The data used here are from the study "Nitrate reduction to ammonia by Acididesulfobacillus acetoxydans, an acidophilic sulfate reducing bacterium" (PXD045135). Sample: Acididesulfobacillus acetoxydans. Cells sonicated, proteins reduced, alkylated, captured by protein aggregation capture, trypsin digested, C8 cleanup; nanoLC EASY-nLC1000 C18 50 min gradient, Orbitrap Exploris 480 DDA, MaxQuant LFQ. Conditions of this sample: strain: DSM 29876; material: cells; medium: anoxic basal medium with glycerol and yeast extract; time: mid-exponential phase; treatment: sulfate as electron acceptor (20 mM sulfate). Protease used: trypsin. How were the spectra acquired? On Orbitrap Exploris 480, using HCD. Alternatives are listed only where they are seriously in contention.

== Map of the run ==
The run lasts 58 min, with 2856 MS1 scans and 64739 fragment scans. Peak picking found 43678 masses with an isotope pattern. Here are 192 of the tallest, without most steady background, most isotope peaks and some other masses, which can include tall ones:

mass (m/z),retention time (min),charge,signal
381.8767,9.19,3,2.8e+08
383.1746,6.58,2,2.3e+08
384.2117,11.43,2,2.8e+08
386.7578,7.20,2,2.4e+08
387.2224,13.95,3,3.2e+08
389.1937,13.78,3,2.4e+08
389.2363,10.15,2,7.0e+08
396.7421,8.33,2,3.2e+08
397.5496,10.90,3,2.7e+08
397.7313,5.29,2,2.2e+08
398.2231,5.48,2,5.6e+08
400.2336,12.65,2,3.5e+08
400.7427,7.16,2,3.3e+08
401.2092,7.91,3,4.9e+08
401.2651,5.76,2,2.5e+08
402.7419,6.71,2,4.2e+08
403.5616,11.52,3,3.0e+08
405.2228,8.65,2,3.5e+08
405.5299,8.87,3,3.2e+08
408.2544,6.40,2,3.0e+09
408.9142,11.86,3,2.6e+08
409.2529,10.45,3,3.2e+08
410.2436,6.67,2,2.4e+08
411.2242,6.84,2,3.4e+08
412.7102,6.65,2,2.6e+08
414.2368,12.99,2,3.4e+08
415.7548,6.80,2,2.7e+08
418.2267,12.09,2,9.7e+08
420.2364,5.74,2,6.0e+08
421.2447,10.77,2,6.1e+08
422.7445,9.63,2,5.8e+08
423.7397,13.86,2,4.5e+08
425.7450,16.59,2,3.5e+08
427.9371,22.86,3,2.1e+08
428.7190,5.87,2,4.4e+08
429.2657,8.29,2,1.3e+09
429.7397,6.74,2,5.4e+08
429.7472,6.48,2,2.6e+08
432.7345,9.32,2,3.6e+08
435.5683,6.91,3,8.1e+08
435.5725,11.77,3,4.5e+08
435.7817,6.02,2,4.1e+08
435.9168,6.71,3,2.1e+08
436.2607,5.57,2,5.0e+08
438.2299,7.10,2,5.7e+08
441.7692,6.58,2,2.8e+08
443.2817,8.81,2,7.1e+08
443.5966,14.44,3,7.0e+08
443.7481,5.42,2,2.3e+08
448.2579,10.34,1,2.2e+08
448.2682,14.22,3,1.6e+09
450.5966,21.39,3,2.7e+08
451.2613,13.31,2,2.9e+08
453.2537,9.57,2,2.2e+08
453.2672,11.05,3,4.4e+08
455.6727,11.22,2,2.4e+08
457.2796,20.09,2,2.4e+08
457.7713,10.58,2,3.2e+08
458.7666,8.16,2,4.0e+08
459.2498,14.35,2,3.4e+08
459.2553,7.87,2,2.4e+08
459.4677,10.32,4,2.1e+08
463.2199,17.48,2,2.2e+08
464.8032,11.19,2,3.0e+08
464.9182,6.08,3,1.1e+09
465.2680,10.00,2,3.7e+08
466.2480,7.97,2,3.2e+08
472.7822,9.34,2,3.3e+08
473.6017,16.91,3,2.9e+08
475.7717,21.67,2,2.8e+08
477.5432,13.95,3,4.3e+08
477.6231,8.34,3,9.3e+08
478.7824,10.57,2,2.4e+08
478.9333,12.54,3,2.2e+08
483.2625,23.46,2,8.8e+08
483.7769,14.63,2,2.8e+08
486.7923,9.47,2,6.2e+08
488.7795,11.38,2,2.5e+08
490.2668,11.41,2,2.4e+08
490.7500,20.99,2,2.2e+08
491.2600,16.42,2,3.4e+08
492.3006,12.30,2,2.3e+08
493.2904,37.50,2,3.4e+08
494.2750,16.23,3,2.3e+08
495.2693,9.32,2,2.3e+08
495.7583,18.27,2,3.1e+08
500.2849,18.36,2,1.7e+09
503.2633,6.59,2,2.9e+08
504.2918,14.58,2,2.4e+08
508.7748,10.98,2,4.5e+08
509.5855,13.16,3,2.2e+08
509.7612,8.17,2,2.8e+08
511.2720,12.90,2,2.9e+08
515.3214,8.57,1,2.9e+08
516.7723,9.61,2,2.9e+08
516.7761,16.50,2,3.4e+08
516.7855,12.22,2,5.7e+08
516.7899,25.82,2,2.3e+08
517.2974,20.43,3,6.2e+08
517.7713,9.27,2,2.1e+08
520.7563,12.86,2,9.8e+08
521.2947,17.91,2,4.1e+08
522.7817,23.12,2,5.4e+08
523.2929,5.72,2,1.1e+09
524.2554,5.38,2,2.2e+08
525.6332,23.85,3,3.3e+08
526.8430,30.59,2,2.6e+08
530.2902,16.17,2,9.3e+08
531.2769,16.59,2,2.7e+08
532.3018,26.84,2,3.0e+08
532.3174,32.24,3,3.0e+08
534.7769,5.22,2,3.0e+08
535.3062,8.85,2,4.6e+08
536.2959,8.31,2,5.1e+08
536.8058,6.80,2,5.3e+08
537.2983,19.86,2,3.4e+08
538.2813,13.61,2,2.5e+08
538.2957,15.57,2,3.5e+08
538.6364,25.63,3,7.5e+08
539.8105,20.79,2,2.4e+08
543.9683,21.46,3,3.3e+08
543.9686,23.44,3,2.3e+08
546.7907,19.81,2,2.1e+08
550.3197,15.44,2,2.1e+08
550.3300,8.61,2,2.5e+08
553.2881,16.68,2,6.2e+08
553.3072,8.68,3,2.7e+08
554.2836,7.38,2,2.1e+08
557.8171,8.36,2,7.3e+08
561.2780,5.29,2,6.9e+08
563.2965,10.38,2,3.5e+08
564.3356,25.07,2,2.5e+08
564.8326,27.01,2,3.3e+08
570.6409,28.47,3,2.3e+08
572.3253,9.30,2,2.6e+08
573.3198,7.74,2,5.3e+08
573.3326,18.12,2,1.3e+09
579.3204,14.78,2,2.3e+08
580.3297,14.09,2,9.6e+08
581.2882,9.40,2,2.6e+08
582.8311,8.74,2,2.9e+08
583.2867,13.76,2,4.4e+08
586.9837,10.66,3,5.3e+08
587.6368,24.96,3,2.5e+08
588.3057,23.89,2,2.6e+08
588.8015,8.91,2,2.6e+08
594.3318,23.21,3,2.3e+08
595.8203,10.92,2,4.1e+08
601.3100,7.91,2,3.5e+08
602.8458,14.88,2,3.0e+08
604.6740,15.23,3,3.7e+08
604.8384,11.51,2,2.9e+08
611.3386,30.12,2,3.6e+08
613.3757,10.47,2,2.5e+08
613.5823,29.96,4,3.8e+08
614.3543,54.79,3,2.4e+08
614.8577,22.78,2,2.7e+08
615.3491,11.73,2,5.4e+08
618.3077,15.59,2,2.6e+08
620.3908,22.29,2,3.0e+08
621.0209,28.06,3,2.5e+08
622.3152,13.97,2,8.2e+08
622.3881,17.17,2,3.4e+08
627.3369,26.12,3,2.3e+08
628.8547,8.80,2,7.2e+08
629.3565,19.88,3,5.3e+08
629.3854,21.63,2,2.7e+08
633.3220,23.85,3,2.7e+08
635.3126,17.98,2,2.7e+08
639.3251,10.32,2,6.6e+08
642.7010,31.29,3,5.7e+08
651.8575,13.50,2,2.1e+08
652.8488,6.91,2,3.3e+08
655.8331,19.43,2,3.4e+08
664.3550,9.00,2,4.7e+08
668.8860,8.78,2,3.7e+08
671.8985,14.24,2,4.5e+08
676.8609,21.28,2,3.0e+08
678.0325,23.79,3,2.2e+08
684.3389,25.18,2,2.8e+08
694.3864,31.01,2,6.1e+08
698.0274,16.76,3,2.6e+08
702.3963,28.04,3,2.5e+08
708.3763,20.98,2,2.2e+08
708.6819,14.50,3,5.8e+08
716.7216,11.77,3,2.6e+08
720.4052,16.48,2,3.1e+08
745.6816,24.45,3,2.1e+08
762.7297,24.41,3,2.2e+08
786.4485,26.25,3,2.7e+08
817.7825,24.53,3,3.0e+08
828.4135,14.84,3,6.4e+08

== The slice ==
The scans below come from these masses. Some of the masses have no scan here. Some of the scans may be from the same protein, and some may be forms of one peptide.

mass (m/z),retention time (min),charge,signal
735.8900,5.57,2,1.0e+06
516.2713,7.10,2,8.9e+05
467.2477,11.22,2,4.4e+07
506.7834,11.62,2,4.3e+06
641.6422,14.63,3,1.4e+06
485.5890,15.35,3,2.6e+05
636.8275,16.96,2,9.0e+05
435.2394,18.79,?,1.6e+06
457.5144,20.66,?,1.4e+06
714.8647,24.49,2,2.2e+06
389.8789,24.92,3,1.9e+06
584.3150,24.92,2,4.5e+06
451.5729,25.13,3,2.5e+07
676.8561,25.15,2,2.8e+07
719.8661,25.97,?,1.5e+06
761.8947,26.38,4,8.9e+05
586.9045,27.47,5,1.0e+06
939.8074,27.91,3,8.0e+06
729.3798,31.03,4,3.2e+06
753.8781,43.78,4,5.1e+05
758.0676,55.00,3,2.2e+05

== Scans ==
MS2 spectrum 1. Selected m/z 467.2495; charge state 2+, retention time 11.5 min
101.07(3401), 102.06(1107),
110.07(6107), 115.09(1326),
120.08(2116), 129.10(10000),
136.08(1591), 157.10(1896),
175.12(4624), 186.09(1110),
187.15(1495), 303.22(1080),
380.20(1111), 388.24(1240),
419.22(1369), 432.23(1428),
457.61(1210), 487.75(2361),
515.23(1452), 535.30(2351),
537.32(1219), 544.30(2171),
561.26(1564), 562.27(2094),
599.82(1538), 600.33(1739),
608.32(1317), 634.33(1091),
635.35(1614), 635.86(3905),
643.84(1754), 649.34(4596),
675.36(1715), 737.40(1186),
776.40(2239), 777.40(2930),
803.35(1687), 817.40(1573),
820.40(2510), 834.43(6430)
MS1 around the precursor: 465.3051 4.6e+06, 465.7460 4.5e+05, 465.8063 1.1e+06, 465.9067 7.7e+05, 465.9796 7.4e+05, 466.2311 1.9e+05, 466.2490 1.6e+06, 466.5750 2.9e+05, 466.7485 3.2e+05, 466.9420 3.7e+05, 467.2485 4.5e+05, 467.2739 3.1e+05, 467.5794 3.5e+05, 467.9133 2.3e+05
Interpreted peaks: [(175.12, "y1 +R"), (388.24, "y3 +NV"), (535.30, "y4 +F"), (649.34, "y5 +N"), (777.40, "y6 +Q"), (834.43, "y7 +G"), (157.10, "b2 +VG"), (817.40, "y7-NH3"), (129.10, "a2"), (186.09, "int GQ"), (101.07, "Imm-Q"), (120.08, "Imm-F")]
Suggested sequence: VGQNFNVR (confidence 99%)

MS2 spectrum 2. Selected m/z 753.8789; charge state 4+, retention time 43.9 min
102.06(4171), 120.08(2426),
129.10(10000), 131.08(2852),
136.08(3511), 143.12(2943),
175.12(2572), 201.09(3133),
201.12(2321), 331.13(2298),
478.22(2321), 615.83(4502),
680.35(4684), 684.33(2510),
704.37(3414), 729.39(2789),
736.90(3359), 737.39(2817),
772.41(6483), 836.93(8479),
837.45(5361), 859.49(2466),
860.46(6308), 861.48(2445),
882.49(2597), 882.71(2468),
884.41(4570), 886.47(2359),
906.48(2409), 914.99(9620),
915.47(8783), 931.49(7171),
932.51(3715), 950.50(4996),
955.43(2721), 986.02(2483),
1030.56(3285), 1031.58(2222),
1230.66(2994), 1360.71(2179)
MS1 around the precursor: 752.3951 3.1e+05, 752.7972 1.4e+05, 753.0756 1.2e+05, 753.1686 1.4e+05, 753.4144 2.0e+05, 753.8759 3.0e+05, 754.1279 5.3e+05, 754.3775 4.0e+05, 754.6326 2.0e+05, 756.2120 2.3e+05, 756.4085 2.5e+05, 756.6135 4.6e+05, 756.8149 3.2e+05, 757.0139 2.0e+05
Interpreted peaks: [(175.12, "y1 +R"), (704.37, "y7"), (860.46, "y9 +GV"), (931.49, "y10 +A"), (1030.56, "y11 +V"), (1230.66, "y13 +AE"), (615.83, "y13++"), (680.35, "y14++ +E"), (736.90, "y15++ +L"), (772.41, "y16++ +A"), (836.93, "y17++ +E"), (886.47, "y18++ +V"), (914.99, "y19++ +G"), (950.50, "y20++ +A"), (986.02, "y21++ +A"), (131.08, "a2"), (201.09, "int EA"), (102.06, "Imm-E")]
Suggested sequence: SAPGVEATEAEAAGVEALEAEVAGVESAGGKR (confidence 90%)

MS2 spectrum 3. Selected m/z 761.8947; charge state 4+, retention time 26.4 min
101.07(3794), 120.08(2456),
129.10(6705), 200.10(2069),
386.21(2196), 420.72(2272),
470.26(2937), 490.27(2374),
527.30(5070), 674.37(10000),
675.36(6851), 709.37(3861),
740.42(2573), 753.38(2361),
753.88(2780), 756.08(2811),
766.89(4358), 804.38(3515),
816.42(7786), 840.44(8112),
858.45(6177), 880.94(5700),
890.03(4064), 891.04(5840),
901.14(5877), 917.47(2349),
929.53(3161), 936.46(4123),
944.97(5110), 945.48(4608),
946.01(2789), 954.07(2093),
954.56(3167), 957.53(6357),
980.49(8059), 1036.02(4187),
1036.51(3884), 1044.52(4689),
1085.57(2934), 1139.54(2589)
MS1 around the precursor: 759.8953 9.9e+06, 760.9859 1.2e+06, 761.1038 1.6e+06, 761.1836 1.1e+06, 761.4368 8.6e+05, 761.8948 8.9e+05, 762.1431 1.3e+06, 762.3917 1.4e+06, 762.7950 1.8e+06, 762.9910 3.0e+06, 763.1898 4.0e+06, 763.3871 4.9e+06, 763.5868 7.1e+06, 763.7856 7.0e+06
Interpreted peaks: [(490.27, "y4"), (675.36, "y6 +GQ"), (804.38, "y7 +E"), (917.47, "y8 +I"), (709.37, "y13++"), (766.89, "y14++ +D"), (816.42, "y15++ +V"), (880.94, "y16++ +E"), (944.97, "y17++ +Q"), (980.49, "y18++ +A"), (1044.52, "y19++ +Q"), (527.30, "b5"), (674.37, "b6 +F"), (386.21, "b7++ +P"), (858.45, "b8 +S"), (957.53, "b9 +V"), (1085.57, "b10 +Q"), (129.10, "y1-H2O"), (936.46, "y17-NH3++"), (1036.02, "y19-NH3++"), (840.44, "b8-H2O"), (420.72, "b8-H2O++"), (470.26, "b9-H2O++"), (929.53, "a9"), (200.10, "int QA"), (101.07, "Imm-Q"), (120.08, "Imm-F")]
Suggested sequence: ARLADFPSVQAQEVDTGVDKIEGQSQQK (confidence 99%)

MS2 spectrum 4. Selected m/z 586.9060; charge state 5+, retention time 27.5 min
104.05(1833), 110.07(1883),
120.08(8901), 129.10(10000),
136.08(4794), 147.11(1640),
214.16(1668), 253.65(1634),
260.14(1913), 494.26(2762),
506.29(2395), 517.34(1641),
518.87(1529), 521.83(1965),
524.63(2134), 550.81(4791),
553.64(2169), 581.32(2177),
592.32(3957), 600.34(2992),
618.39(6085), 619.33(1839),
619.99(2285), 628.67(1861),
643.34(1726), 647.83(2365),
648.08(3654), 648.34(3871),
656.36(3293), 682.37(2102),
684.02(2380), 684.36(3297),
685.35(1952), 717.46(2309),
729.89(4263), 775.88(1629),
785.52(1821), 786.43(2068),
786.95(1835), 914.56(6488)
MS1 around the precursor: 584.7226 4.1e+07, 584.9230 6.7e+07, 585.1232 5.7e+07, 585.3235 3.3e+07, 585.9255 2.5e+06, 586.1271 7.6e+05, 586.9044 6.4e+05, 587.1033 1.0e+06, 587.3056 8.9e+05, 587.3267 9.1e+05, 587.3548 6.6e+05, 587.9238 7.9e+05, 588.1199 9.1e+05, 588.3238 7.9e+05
Interpreted peaks: [(506.29, "y4"), (253.65, "y4++"), (494.26, "y8++"), (550.81, "y9++ +L"), (600.34, "y10++ +V"), (775.88, "b15-H2O++"), (214.16, "a2"), (104.05, "Imm-M"), (110.07, "Imm-H"), (120.08, "Imm-F"), (136.08, "Imm-Y")]
Suggested sequence: QLTPEM(+15.99)AFHLGQAGAYVLSKEHPHPR (confidence 60%) or none of these (confidence 40%)

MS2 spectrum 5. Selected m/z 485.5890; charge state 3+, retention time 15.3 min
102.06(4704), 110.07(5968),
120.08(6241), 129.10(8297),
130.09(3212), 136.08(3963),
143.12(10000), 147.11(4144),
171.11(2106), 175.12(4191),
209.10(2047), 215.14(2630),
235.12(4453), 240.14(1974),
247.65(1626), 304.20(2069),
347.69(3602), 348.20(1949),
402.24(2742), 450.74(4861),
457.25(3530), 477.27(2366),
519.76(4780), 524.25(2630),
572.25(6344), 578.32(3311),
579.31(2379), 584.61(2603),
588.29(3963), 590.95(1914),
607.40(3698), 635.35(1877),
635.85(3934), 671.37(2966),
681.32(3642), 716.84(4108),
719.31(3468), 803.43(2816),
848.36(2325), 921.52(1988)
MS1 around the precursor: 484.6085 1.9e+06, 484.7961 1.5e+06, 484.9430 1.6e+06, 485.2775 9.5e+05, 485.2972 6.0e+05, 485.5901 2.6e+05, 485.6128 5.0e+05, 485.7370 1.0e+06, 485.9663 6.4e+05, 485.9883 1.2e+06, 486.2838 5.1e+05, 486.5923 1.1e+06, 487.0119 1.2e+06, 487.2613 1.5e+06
Interpreted peaks: [(147.11, "y1 +K"), (607.40, "y5"), (304.20, "y5++"), (572.25, "b5"), (719.31, "b6 +F"), (848.36, "b7 +E"), (129.10, "y1-H2O"), (130.09, "y1-NH3"), (102.06, "Imm-E"), (110.07, "Imm-H"), (120.08, "Imm-F")]
Suggested sequence: DRNGEFEPHIIK (confidence 90%)

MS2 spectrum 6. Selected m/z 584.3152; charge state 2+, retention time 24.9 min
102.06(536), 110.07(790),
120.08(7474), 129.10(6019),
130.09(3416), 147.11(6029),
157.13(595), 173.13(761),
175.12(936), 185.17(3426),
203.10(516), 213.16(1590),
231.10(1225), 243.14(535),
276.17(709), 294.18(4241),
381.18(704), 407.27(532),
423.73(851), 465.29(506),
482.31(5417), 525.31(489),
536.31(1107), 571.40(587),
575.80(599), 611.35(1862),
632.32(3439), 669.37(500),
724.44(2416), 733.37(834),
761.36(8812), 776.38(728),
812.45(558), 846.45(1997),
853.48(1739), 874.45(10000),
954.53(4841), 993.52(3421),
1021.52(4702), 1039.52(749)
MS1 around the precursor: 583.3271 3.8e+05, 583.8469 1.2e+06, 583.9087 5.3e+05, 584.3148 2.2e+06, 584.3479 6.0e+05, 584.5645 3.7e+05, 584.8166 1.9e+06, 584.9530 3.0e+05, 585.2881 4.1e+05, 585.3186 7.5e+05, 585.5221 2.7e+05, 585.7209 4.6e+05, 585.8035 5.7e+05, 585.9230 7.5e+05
Interpreted peaks: [(147.11, "y1 +K"), (294.18, "y2 +F"), (407.27, "y3 +L"), (536.31, "y4 +E"), (632.32, "b5"), (761.36, "b6 +E"), (381.18, "b6++"), (874.45, "b7 +L"), (1021.52, "b8 +F"), (129.10, "y1-H2O"), (130.09, "y1-NH3"), (276.17, "y2-H2O"), (733.37, "a6"), (846.45, "a7"), (993.52, "a8"), (575.80, "precursor-NH3++"), (243.14, "int EL"), (102.06, "Imm-E"), (120.08, "Imm-F")]
Suggested sequence: VNRFDELFK (confidence 99%)
Likely co-fragmented peptide: VLTELEPPIR (2+), giving y1 175.12, b2 213.16, y4 482.31, y5 611.35, y6 724.44, y7 853.48, y8 954.53

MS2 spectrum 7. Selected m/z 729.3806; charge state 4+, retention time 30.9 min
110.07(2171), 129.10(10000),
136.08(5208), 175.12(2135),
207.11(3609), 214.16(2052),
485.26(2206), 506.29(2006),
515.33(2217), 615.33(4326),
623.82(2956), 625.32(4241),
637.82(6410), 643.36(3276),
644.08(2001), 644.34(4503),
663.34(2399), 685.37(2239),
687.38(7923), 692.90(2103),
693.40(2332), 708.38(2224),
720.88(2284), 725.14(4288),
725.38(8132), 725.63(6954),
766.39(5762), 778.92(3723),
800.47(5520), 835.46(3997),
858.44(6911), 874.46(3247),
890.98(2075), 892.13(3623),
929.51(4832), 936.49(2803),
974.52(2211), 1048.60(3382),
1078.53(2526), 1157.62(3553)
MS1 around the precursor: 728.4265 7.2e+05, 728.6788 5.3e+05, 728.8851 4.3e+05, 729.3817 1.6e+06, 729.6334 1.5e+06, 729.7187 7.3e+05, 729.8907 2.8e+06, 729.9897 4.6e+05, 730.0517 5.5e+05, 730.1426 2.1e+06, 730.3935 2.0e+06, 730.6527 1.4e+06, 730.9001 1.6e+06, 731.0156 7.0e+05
Interpreted peaks: [(175.12, "y1 +R"), (506.29, "y4 +PHP"), (708.38, "y12-H2O++"), (214.16, "a2"), (110.07, "Imm-H"), (136.08, "Imm-Y")]
Suggested sequence: QLTPEMAFHLGQAGAYVLSKEHPHPR (confidence 60%) or none of these (confidence 40%)

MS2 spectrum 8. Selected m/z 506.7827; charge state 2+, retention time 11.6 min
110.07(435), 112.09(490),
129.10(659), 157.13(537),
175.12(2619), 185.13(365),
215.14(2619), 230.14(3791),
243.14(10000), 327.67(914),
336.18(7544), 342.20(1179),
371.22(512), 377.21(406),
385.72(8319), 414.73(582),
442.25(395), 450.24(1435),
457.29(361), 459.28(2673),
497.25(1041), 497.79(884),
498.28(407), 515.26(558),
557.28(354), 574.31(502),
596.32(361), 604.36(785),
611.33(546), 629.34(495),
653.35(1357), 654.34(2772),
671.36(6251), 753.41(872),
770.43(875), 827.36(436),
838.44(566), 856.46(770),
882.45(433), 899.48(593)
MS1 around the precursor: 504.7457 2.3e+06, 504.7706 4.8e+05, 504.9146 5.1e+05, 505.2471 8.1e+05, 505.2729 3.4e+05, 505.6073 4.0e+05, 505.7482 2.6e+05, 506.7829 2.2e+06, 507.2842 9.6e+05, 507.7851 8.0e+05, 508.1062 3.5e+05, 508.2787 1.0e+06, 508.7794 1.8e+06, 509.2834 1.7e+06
Interpreted peaks: [(175.12, "y1 +R"), (459.28, "y4 +AGR"), (230.14, "y4++"), (574.31, "y5 +D"), (671.36, "y6 +P"), (336.18, "y6++"), (770.43, "y7 +V"), (385.72, "y7++"), (450.24, "y8++ +E"), (243.14, "b2 +IE"), (342.20, "b3 +V"), (838.44, "b8"), (371.22, "y3-NH3"), (442.25, "y4-NH3"), (557.28, "y5-NH3"), (653.35, "y6-H2O"), (654.34, "y6-NH3"), (327.67, "y6-NH3++"), (753.41, "y7-NH3"), (377.21, "y7-NH3++"), (882.45, "y8-NH3"), (215.14, "a2"), (497.25, "int PDAGR"), (112.09, "Imm-R-NH3")]
Suggested sequence: IEVPDAGRR (confidence 99%)

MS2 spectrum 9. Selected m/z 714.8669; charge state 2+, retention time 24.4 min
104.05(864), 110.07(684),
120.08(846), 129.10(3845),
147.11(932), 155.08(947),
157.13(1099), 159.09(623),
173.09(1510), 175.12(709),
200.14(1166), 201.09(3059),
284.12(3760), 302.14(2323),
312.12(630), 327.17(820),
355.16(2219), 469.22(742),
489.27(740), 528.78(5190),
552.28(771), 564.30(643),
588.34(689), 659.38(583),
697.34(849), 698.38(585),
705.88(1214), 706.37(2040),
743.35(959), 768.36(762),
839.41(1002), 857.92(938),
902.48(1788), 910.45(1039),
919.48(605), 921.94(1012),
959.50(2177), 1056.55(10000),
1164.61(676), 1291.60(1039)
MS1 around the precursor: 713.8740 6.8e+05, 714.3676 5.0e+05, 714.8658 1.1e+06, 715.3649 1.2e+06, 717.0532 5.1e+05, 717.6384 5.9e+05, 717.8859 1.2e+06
Interpreted peaks: [(147.11, "y1 +K"), (489.27, "y5"), (588.34, "y6 +V"), (659.38, "y7 +A"), (902.48, "y9 +WG"), (959.50, "y10 +G"), (1056.55, "y11 +P"), (528.78, "y11++"), (564.30, "y12++ +A"), (201.09, "b2 +AE"), (302.14, "b3 +T"), (129.10, "y1-H2O"), (200.14, "y2-H2O"), (284.12, "b3-H2O"), (355.16, "b4-H2O"), (173.09, "a2"), (155.08, "int PG"), (327.17, "int TAPG"), (469.22, "int PGWGA"), (159.09, "Imm-W")]
Suggested sequence: AETAPGWGAVEAAAK (confidence 99%)

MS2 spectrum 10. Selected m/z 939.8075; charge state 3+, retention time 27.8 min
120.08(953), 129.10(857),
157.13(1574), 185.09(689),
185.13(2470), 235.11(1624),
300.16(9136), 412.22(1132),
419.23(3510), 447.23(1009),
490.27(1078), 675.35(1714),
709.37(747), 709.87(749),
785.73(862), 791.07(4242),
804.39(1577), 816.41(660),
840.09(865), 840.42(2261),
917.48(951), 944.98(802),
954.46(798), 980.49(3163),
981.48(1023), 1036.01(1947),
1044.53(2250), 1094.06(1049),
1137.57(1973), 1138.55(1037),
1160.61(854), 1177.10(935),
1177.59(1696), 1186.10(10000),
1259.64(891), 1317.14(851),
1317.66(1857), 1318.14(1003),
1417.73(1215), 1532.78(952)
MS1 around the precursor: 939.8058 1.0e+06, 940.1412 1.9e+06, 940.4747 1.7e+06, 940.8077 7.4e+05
Against scan 3, the neutral mass is about 227.15 Da lighter. The peaks in common include that scan's y6, y7, y8, y13++, y15++, y17++, y18++ and y19++. Shifted by that mass: scan 3's b5 to 300.16 (b3 here), b6 to 447.23 (b4 here).
Interpreted peaks: [(490.27, "y4"), (675.35, "y6 +GQ"), (804.39, "y7 +E"), (917.48, "y8 +I"), (1160.61, "y10 +DK"), (1417.73, "y13 +TGV"), (709.37, "y13++"), (1532.78, "y14 +D"), (816.41, "y15++ +V"), (944.98, "y17++ +QE"), (980.49, "y18++ +A"), (1044.53, "y19++ +Q"), (1094.06, "y20++ +V"), (1137.57, "y21++ +S"), (1186.10, "y22++ +P"), (1259.64, "y23++ +F"), (840.09, "y23+++"), (1317.14, "y24++ +D"), (185.13, "b2 +LA"), (300.16, "b3 +D"), (447.23, "b4 +F"), (129.10, "y1-H2O"), (1036.01, "y19-NH3++"), (1177.10, "y22-H2O++"), (1177.59, "y22-NH3++"), (840.42, "b8-H2O"), (157.13, "a2"), (419.23, "a4"), (185.09, "int PS"), (412.22, "int PSVQ"), (120.08, "Imm-F"), (709.87, "y13++ M+1")]
Suggested sequence: LADFPSVQAQEVDTGVDKIEGQSQQK (confidence 99%)

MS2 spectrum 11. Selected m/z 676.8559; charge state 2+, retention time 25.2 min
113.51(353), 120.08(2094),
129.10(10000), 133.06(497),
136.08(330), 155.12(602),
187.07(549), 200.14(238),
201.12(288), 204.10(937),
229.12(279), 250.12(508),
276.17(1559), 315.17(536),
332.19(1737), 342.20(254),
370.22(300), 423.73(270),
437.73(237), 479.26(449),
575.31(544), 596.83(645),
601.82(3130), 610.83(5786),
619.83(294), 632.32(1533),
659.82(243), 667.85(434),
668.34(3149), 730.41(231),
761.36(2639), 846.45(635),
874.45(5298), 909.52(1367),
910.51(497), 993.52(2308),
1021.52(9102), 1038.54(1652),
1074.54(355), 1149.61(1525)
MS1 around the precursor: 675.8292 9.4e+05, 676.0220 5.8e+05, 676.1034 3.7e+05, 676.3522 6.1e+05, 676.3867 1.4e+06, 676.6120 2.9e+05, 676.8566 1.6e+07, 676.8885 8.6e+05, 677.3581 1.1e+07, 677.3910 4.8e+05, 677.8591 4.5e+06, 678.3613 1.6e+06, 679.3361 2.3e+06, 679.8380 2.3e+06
Compared with scan 6, this peptide measures about 185.08 Da heavier. The peaks in common include that scan's b5, b6, b7 and b8. Shifted by that mass: that scan's y1 to 332.19 (y3 here), y2 to 479.26 (y4 here).
Interpreted peaks: [(133.06, "y1 +N"), (204.10, "y2 +A"), (332.19, "y3 +K"), (479.26, "y4 +F"), (370.22, "b3 +VNR"), (632.32, "b5 +FD"), (761.36, "b6 +E"), (874.45, "b7 +L"), (437.73, "b7++"), (1021.52, "b8 +F"), (1149.61, "b9 +K"), (575.31, "b9++"), (610.83, "b10++ +A"), (187.07, "y2-NH3"), (315.17, "y3-NH3"), (601.82, "b10-H2O++"), (846.45, "a7"), (993.52, "a8"), (667.85, "precursor-H2O++"), (668.34, "precursor-NH3++"), (200.14, "int KA"), (276.17, "int FK"), (120.08, "Imm-F")]
Suggested sequence: VNRFDELFKAN (confidence 99%)

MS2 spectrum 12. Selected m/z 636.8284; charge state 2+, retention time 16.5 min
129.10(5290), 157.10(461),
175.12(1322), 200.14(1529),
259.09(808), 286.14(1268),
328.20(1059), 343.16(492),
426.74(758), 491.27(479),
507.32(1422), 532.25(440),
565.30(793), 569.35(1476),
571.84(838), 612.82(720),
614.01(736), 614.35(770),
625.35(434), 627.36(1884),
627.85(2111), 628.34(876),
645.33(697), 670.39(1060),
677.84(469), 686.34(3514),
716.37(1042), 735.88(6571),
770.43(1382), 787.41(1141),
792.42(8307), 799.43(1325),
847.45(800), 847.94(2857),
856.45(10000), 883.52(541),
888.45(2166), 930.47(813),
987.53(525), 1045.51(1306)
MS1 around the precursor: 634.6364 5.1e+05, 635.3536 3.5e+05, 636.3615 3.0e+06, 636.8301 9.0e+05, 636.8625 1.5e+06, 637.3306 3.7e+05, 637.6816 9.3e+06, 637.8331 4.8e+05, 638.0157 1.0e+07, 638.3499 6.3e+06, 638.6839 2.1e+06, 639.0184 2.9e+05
Interpreted peaks: [(175.12, "y1 +R"), (532.25, "y5"), (645.33, "y6 +L"), (716.37, "y7 +A"), (787.41, "y8 +A"), (888.45, "y9 +T"), (987.53, "y10 +V"), (157.10, "b2 +VG"), (286.14, "b3 +E"), (129.10, "a2")]
Suggested sequence: VGEVTAALNGEGR (confidence 90%)

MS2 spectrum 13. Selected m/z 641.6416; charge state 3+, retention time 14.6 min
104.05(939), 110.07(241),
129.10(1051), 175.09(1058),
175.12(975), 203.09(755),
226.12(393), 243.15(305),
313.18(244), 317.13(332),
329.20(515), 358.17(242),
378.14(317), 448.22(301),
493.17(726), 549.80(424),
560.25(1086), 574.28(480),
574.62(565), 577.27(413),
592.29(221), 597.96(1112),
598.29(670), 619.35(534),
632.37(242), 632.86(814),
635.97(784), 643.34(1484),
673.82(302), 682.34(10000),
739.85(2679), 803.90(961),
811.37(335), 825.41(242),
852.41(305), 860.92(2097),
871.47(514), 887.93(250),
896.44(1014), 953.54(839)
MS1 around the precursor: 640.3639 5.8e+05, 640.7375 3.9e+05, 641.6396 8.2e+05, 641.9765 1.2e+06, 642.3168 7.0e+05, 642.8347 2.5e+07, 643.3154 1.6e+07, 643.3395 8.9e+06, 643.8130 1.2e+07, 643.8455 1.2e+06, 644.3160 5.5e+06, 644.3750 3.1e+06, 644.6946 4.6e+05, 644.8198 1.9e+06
Interpreted peaks: [(175.12, "y1 +R"), (448.22, "y4 +SGE"), (811.37, "y7 +FSE"), (577.27, "y10++ +ARD"), (682.34, "y12++ +PL"), (739.85, "y13++ +D"), (803.90, "y14++ +K"), (860.92, "y15++ +N"), (574.28, "y15+++"), (896.44, "y16++ +A"), (597.96, "y16+++"), (203.09, "b2 +MA"), (317.13, "b3 +N"), (560.25, "b5 +KD"), (852.41, "y15-NH3++"), (887.93, "y16-NH3++"), (175.09, "a2"), (635.97, "precursor-NH3+++"), (243.15, "int NK"), (358.17, "int NKD"), (104.05, "Imm-M"), (574.62, "y15+++ M+1")]
Suggested sequence: MANKDPLARDFSESGER (confidence 99%)

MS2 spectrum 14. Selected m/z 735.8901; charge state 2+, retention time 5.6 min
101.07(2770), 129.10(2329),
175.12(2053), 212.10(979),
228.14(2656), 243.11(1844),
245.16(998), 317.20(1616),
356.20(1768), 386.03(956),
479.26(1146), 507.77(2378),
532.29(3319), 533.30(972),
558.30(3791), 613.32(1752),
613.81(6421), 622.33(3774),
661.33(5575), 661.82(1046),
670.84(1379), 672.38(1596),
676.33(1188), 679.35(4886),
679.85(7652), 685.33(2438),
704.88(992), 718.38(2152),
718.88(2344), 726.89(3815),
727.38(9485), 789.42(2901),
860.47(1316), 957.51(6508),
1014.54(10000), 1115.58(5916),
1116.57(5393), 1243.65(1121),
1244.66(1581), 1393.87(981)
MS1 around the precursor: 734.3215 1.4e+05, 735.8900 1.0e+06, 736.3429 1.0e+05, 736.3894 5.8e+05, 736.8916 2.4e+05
Interpreted peaks: [(175.12, "y1 +R"), (317.20, "y3 +AA"), (532.29, "y5 +SQ"), (661.33, "y6 +E"), (789.42, "y7 +K"), (860.47, "y8 +A"), (957.51, "y9 +P"), (479.26, "y9++"), (1014.54, "y10 +G"), (507.77, "y10++"), (1115.58, "y11 +T"), (558.30, "y11++"), (1243.65, "y12 +Q"), (622.33, "y12++"), (679.35, "y13++ +N"), (228.14, "b2 +LN"), (356.20, "b3 +Q"), (613.32, "b12++"), (613.81, "y12-NH3++"), (670.84, "y13-NH3++"), (726.89, "precursor-H2O++"), (727.38, "precursor-NH3++"), (243.11, "int NQ"), (101.07, "Imm-Q"), (679.85, "y13++ M+1"), (1244.66, "y12 M+1")]
Suggested sequence: LNQTGPAKESQAAR (confidence 99%)

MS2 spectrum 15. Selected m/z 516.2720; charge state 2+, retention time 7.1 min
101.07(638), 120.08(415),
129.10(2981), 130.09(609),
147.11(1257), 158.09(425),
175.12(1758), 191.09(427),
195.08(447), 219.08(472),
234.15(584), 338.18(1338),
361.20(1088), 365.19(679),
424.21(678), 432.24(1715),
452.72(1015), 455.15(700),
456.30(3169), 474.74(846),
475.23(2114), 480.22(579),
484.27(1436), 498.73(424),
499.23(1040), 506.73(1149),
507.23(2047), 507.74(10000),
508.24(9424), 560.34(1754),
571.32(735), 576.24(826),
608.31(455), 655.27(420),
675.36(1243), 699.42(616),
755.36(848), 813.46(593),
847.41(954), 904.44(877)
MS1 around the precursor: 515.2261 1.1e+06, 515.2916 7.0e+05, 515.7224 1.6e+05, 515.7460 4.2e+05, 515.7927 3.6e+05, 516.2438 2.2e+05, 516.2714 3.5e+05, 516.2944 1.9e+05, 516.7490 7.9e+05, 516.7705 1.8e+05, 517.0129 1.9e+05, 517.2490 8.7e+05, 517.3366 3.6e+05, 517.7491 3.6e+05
Interpreted peaks: [(175.12, "y1 +R"), (456.30, "y4 +PLA"), (571.32, "y5 +D"), (699.42, "y6 +K"), (813.46, "y7 +N"), (219.08, "b2 +M(+15.99)A"), (576.24, "b5 +NKD"), (158.09, "y1-NH3"), (191.09, "a2"), (484.27, "precursor-CH4SO++")]
Suggested sequence: M(+15.99)ANKDPLAR (confidence 99%)
Likely co-fragmented peptide: QGGDDKAWR (2+), giving y2 361.20, y3 432.24, y4 560.34, y5 675.36, y7 847.41, y8 904.44

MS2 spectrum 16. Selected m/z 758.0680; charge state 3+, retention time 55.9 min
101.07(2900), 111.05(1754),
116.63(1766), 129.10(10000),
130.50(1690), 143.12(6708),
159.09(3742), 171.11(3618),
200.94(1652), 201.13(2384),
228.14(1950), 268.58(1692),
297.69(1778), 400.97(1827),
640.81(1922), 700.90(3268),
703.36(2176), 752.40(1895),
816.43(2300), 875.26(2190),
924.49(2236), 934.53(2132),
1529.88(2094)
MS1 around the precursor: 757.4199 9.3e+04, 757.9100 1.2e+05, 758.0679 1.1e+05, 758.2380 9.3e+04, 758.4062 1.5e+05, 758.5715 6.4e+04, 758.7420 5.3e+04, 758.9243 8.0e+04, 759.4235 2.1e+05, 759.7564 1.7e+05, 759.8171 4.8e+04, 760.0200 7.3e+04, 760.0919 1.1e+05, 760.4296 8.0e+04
Interpreted peaks: no assignments
Suggested sequence: no peptide assigned

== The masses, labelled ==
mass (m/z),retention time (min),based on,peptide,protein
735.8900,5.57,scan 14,LNQTGPAKESQAAR,"Dihydroorotate dehydrogenase, electron transfer subunit, iron-sulphur cluster binding domain protein (A0A8S0Y4B7)"
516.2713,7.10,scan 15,M(+15.99)ANKDPLAR,Precorrin-6A reductase (A0A8S0VWL2)
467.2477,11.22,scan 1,VGQNFNVR,ResB protein (A0A8S0XVJ1)
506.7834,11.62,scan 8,IEVPDAGRR,glmM
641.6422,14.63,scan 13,MANKDPLARDFSESGER,Precorrin-6A reductase (A0A8S0VWL2)
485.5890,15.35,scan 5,DRNGEFEPHIIK,Mutator family transposase (A0A8S0WF14)
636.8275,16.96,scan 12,VGEVTAALNGEGR,glmM
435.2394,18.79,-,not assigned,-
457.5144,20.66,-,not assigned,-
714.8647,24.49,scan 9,AETAPGWGAVEAAAK,cbiA
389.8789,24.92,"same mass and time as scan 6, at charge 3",VNRFDELFK,Uncharacterized protein (A0A8S0WI72)
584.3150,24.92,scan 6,VNRFDELFK,Uncharacterized protein (A0A8S0WI72)
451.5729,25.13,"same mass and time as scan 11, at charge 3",VNRFDELFKAN,Uncharacterized protein (A0A8S0WI72)
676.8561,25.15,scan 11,VNRFDELFKAN,Uncharacterized protein (A0A8S0WI72)
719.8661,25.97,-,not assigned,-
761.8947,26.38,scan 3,ARLADFPSVQAQEVDTGVDKIEGQSQQK,Precorrin-6A reductase (A0A8S0VWL2)
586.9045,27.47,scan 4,QLTPEM(+15.99)AFHLGQAGAYVLSKEHPHPR (uncertain),"glmM, if the peptide is right"
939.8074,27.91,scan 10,LADFPSVQAQEVDTGVDKIEGQSQQK,Precorrin-6A reductase (A0A8S0VWL2)
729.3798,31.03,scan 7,QLTPEMAFHLGQAGAYVLSKEHPHPR (uncertain),"glmM, if the peptide is right"
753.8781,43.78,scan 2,SAPGVEATEAEAAGVEALEAEVAGVESAGGKR,"Dihydroorotate dehydrogenase, electron transfer subunit, iron-sulphur cluster binding domain protein (A0A8S0Y4B7)"
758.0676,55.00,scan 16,not assigned,-

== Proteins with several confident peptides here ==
- Scans 2 and 14: 2 peptides of Dihydroorotate dehydrogenase, electron transfer subunit, iron-sulphur cluster binding domain protein (DEACI_0145, A0A8S0Y4B7). These scans cover residues 187-200 and 216-247 of its 338 residues.
- Scans 3, 10, 13 and 15: 4 peptides of Precorrin-6A reductase (DEACI_1646, A0A8S0VWL2). These scans cover residues 28-44 and 256-283 of its 310 residues.
- Scans 6 and 11: 2 peptides of Uncharacterized protein (DEACI_2096, A0A8S0WI72). These scans cover residues 151-161 of its 161 residues.
- Scans 8 and 12: 2 peptides of Phosphoglucosamine mutase (glmM, A0A8S0WEQ4). These scans cover residues 150-158 and 393-405 of its 449 residues. Scans 4 and 7 may belong here too.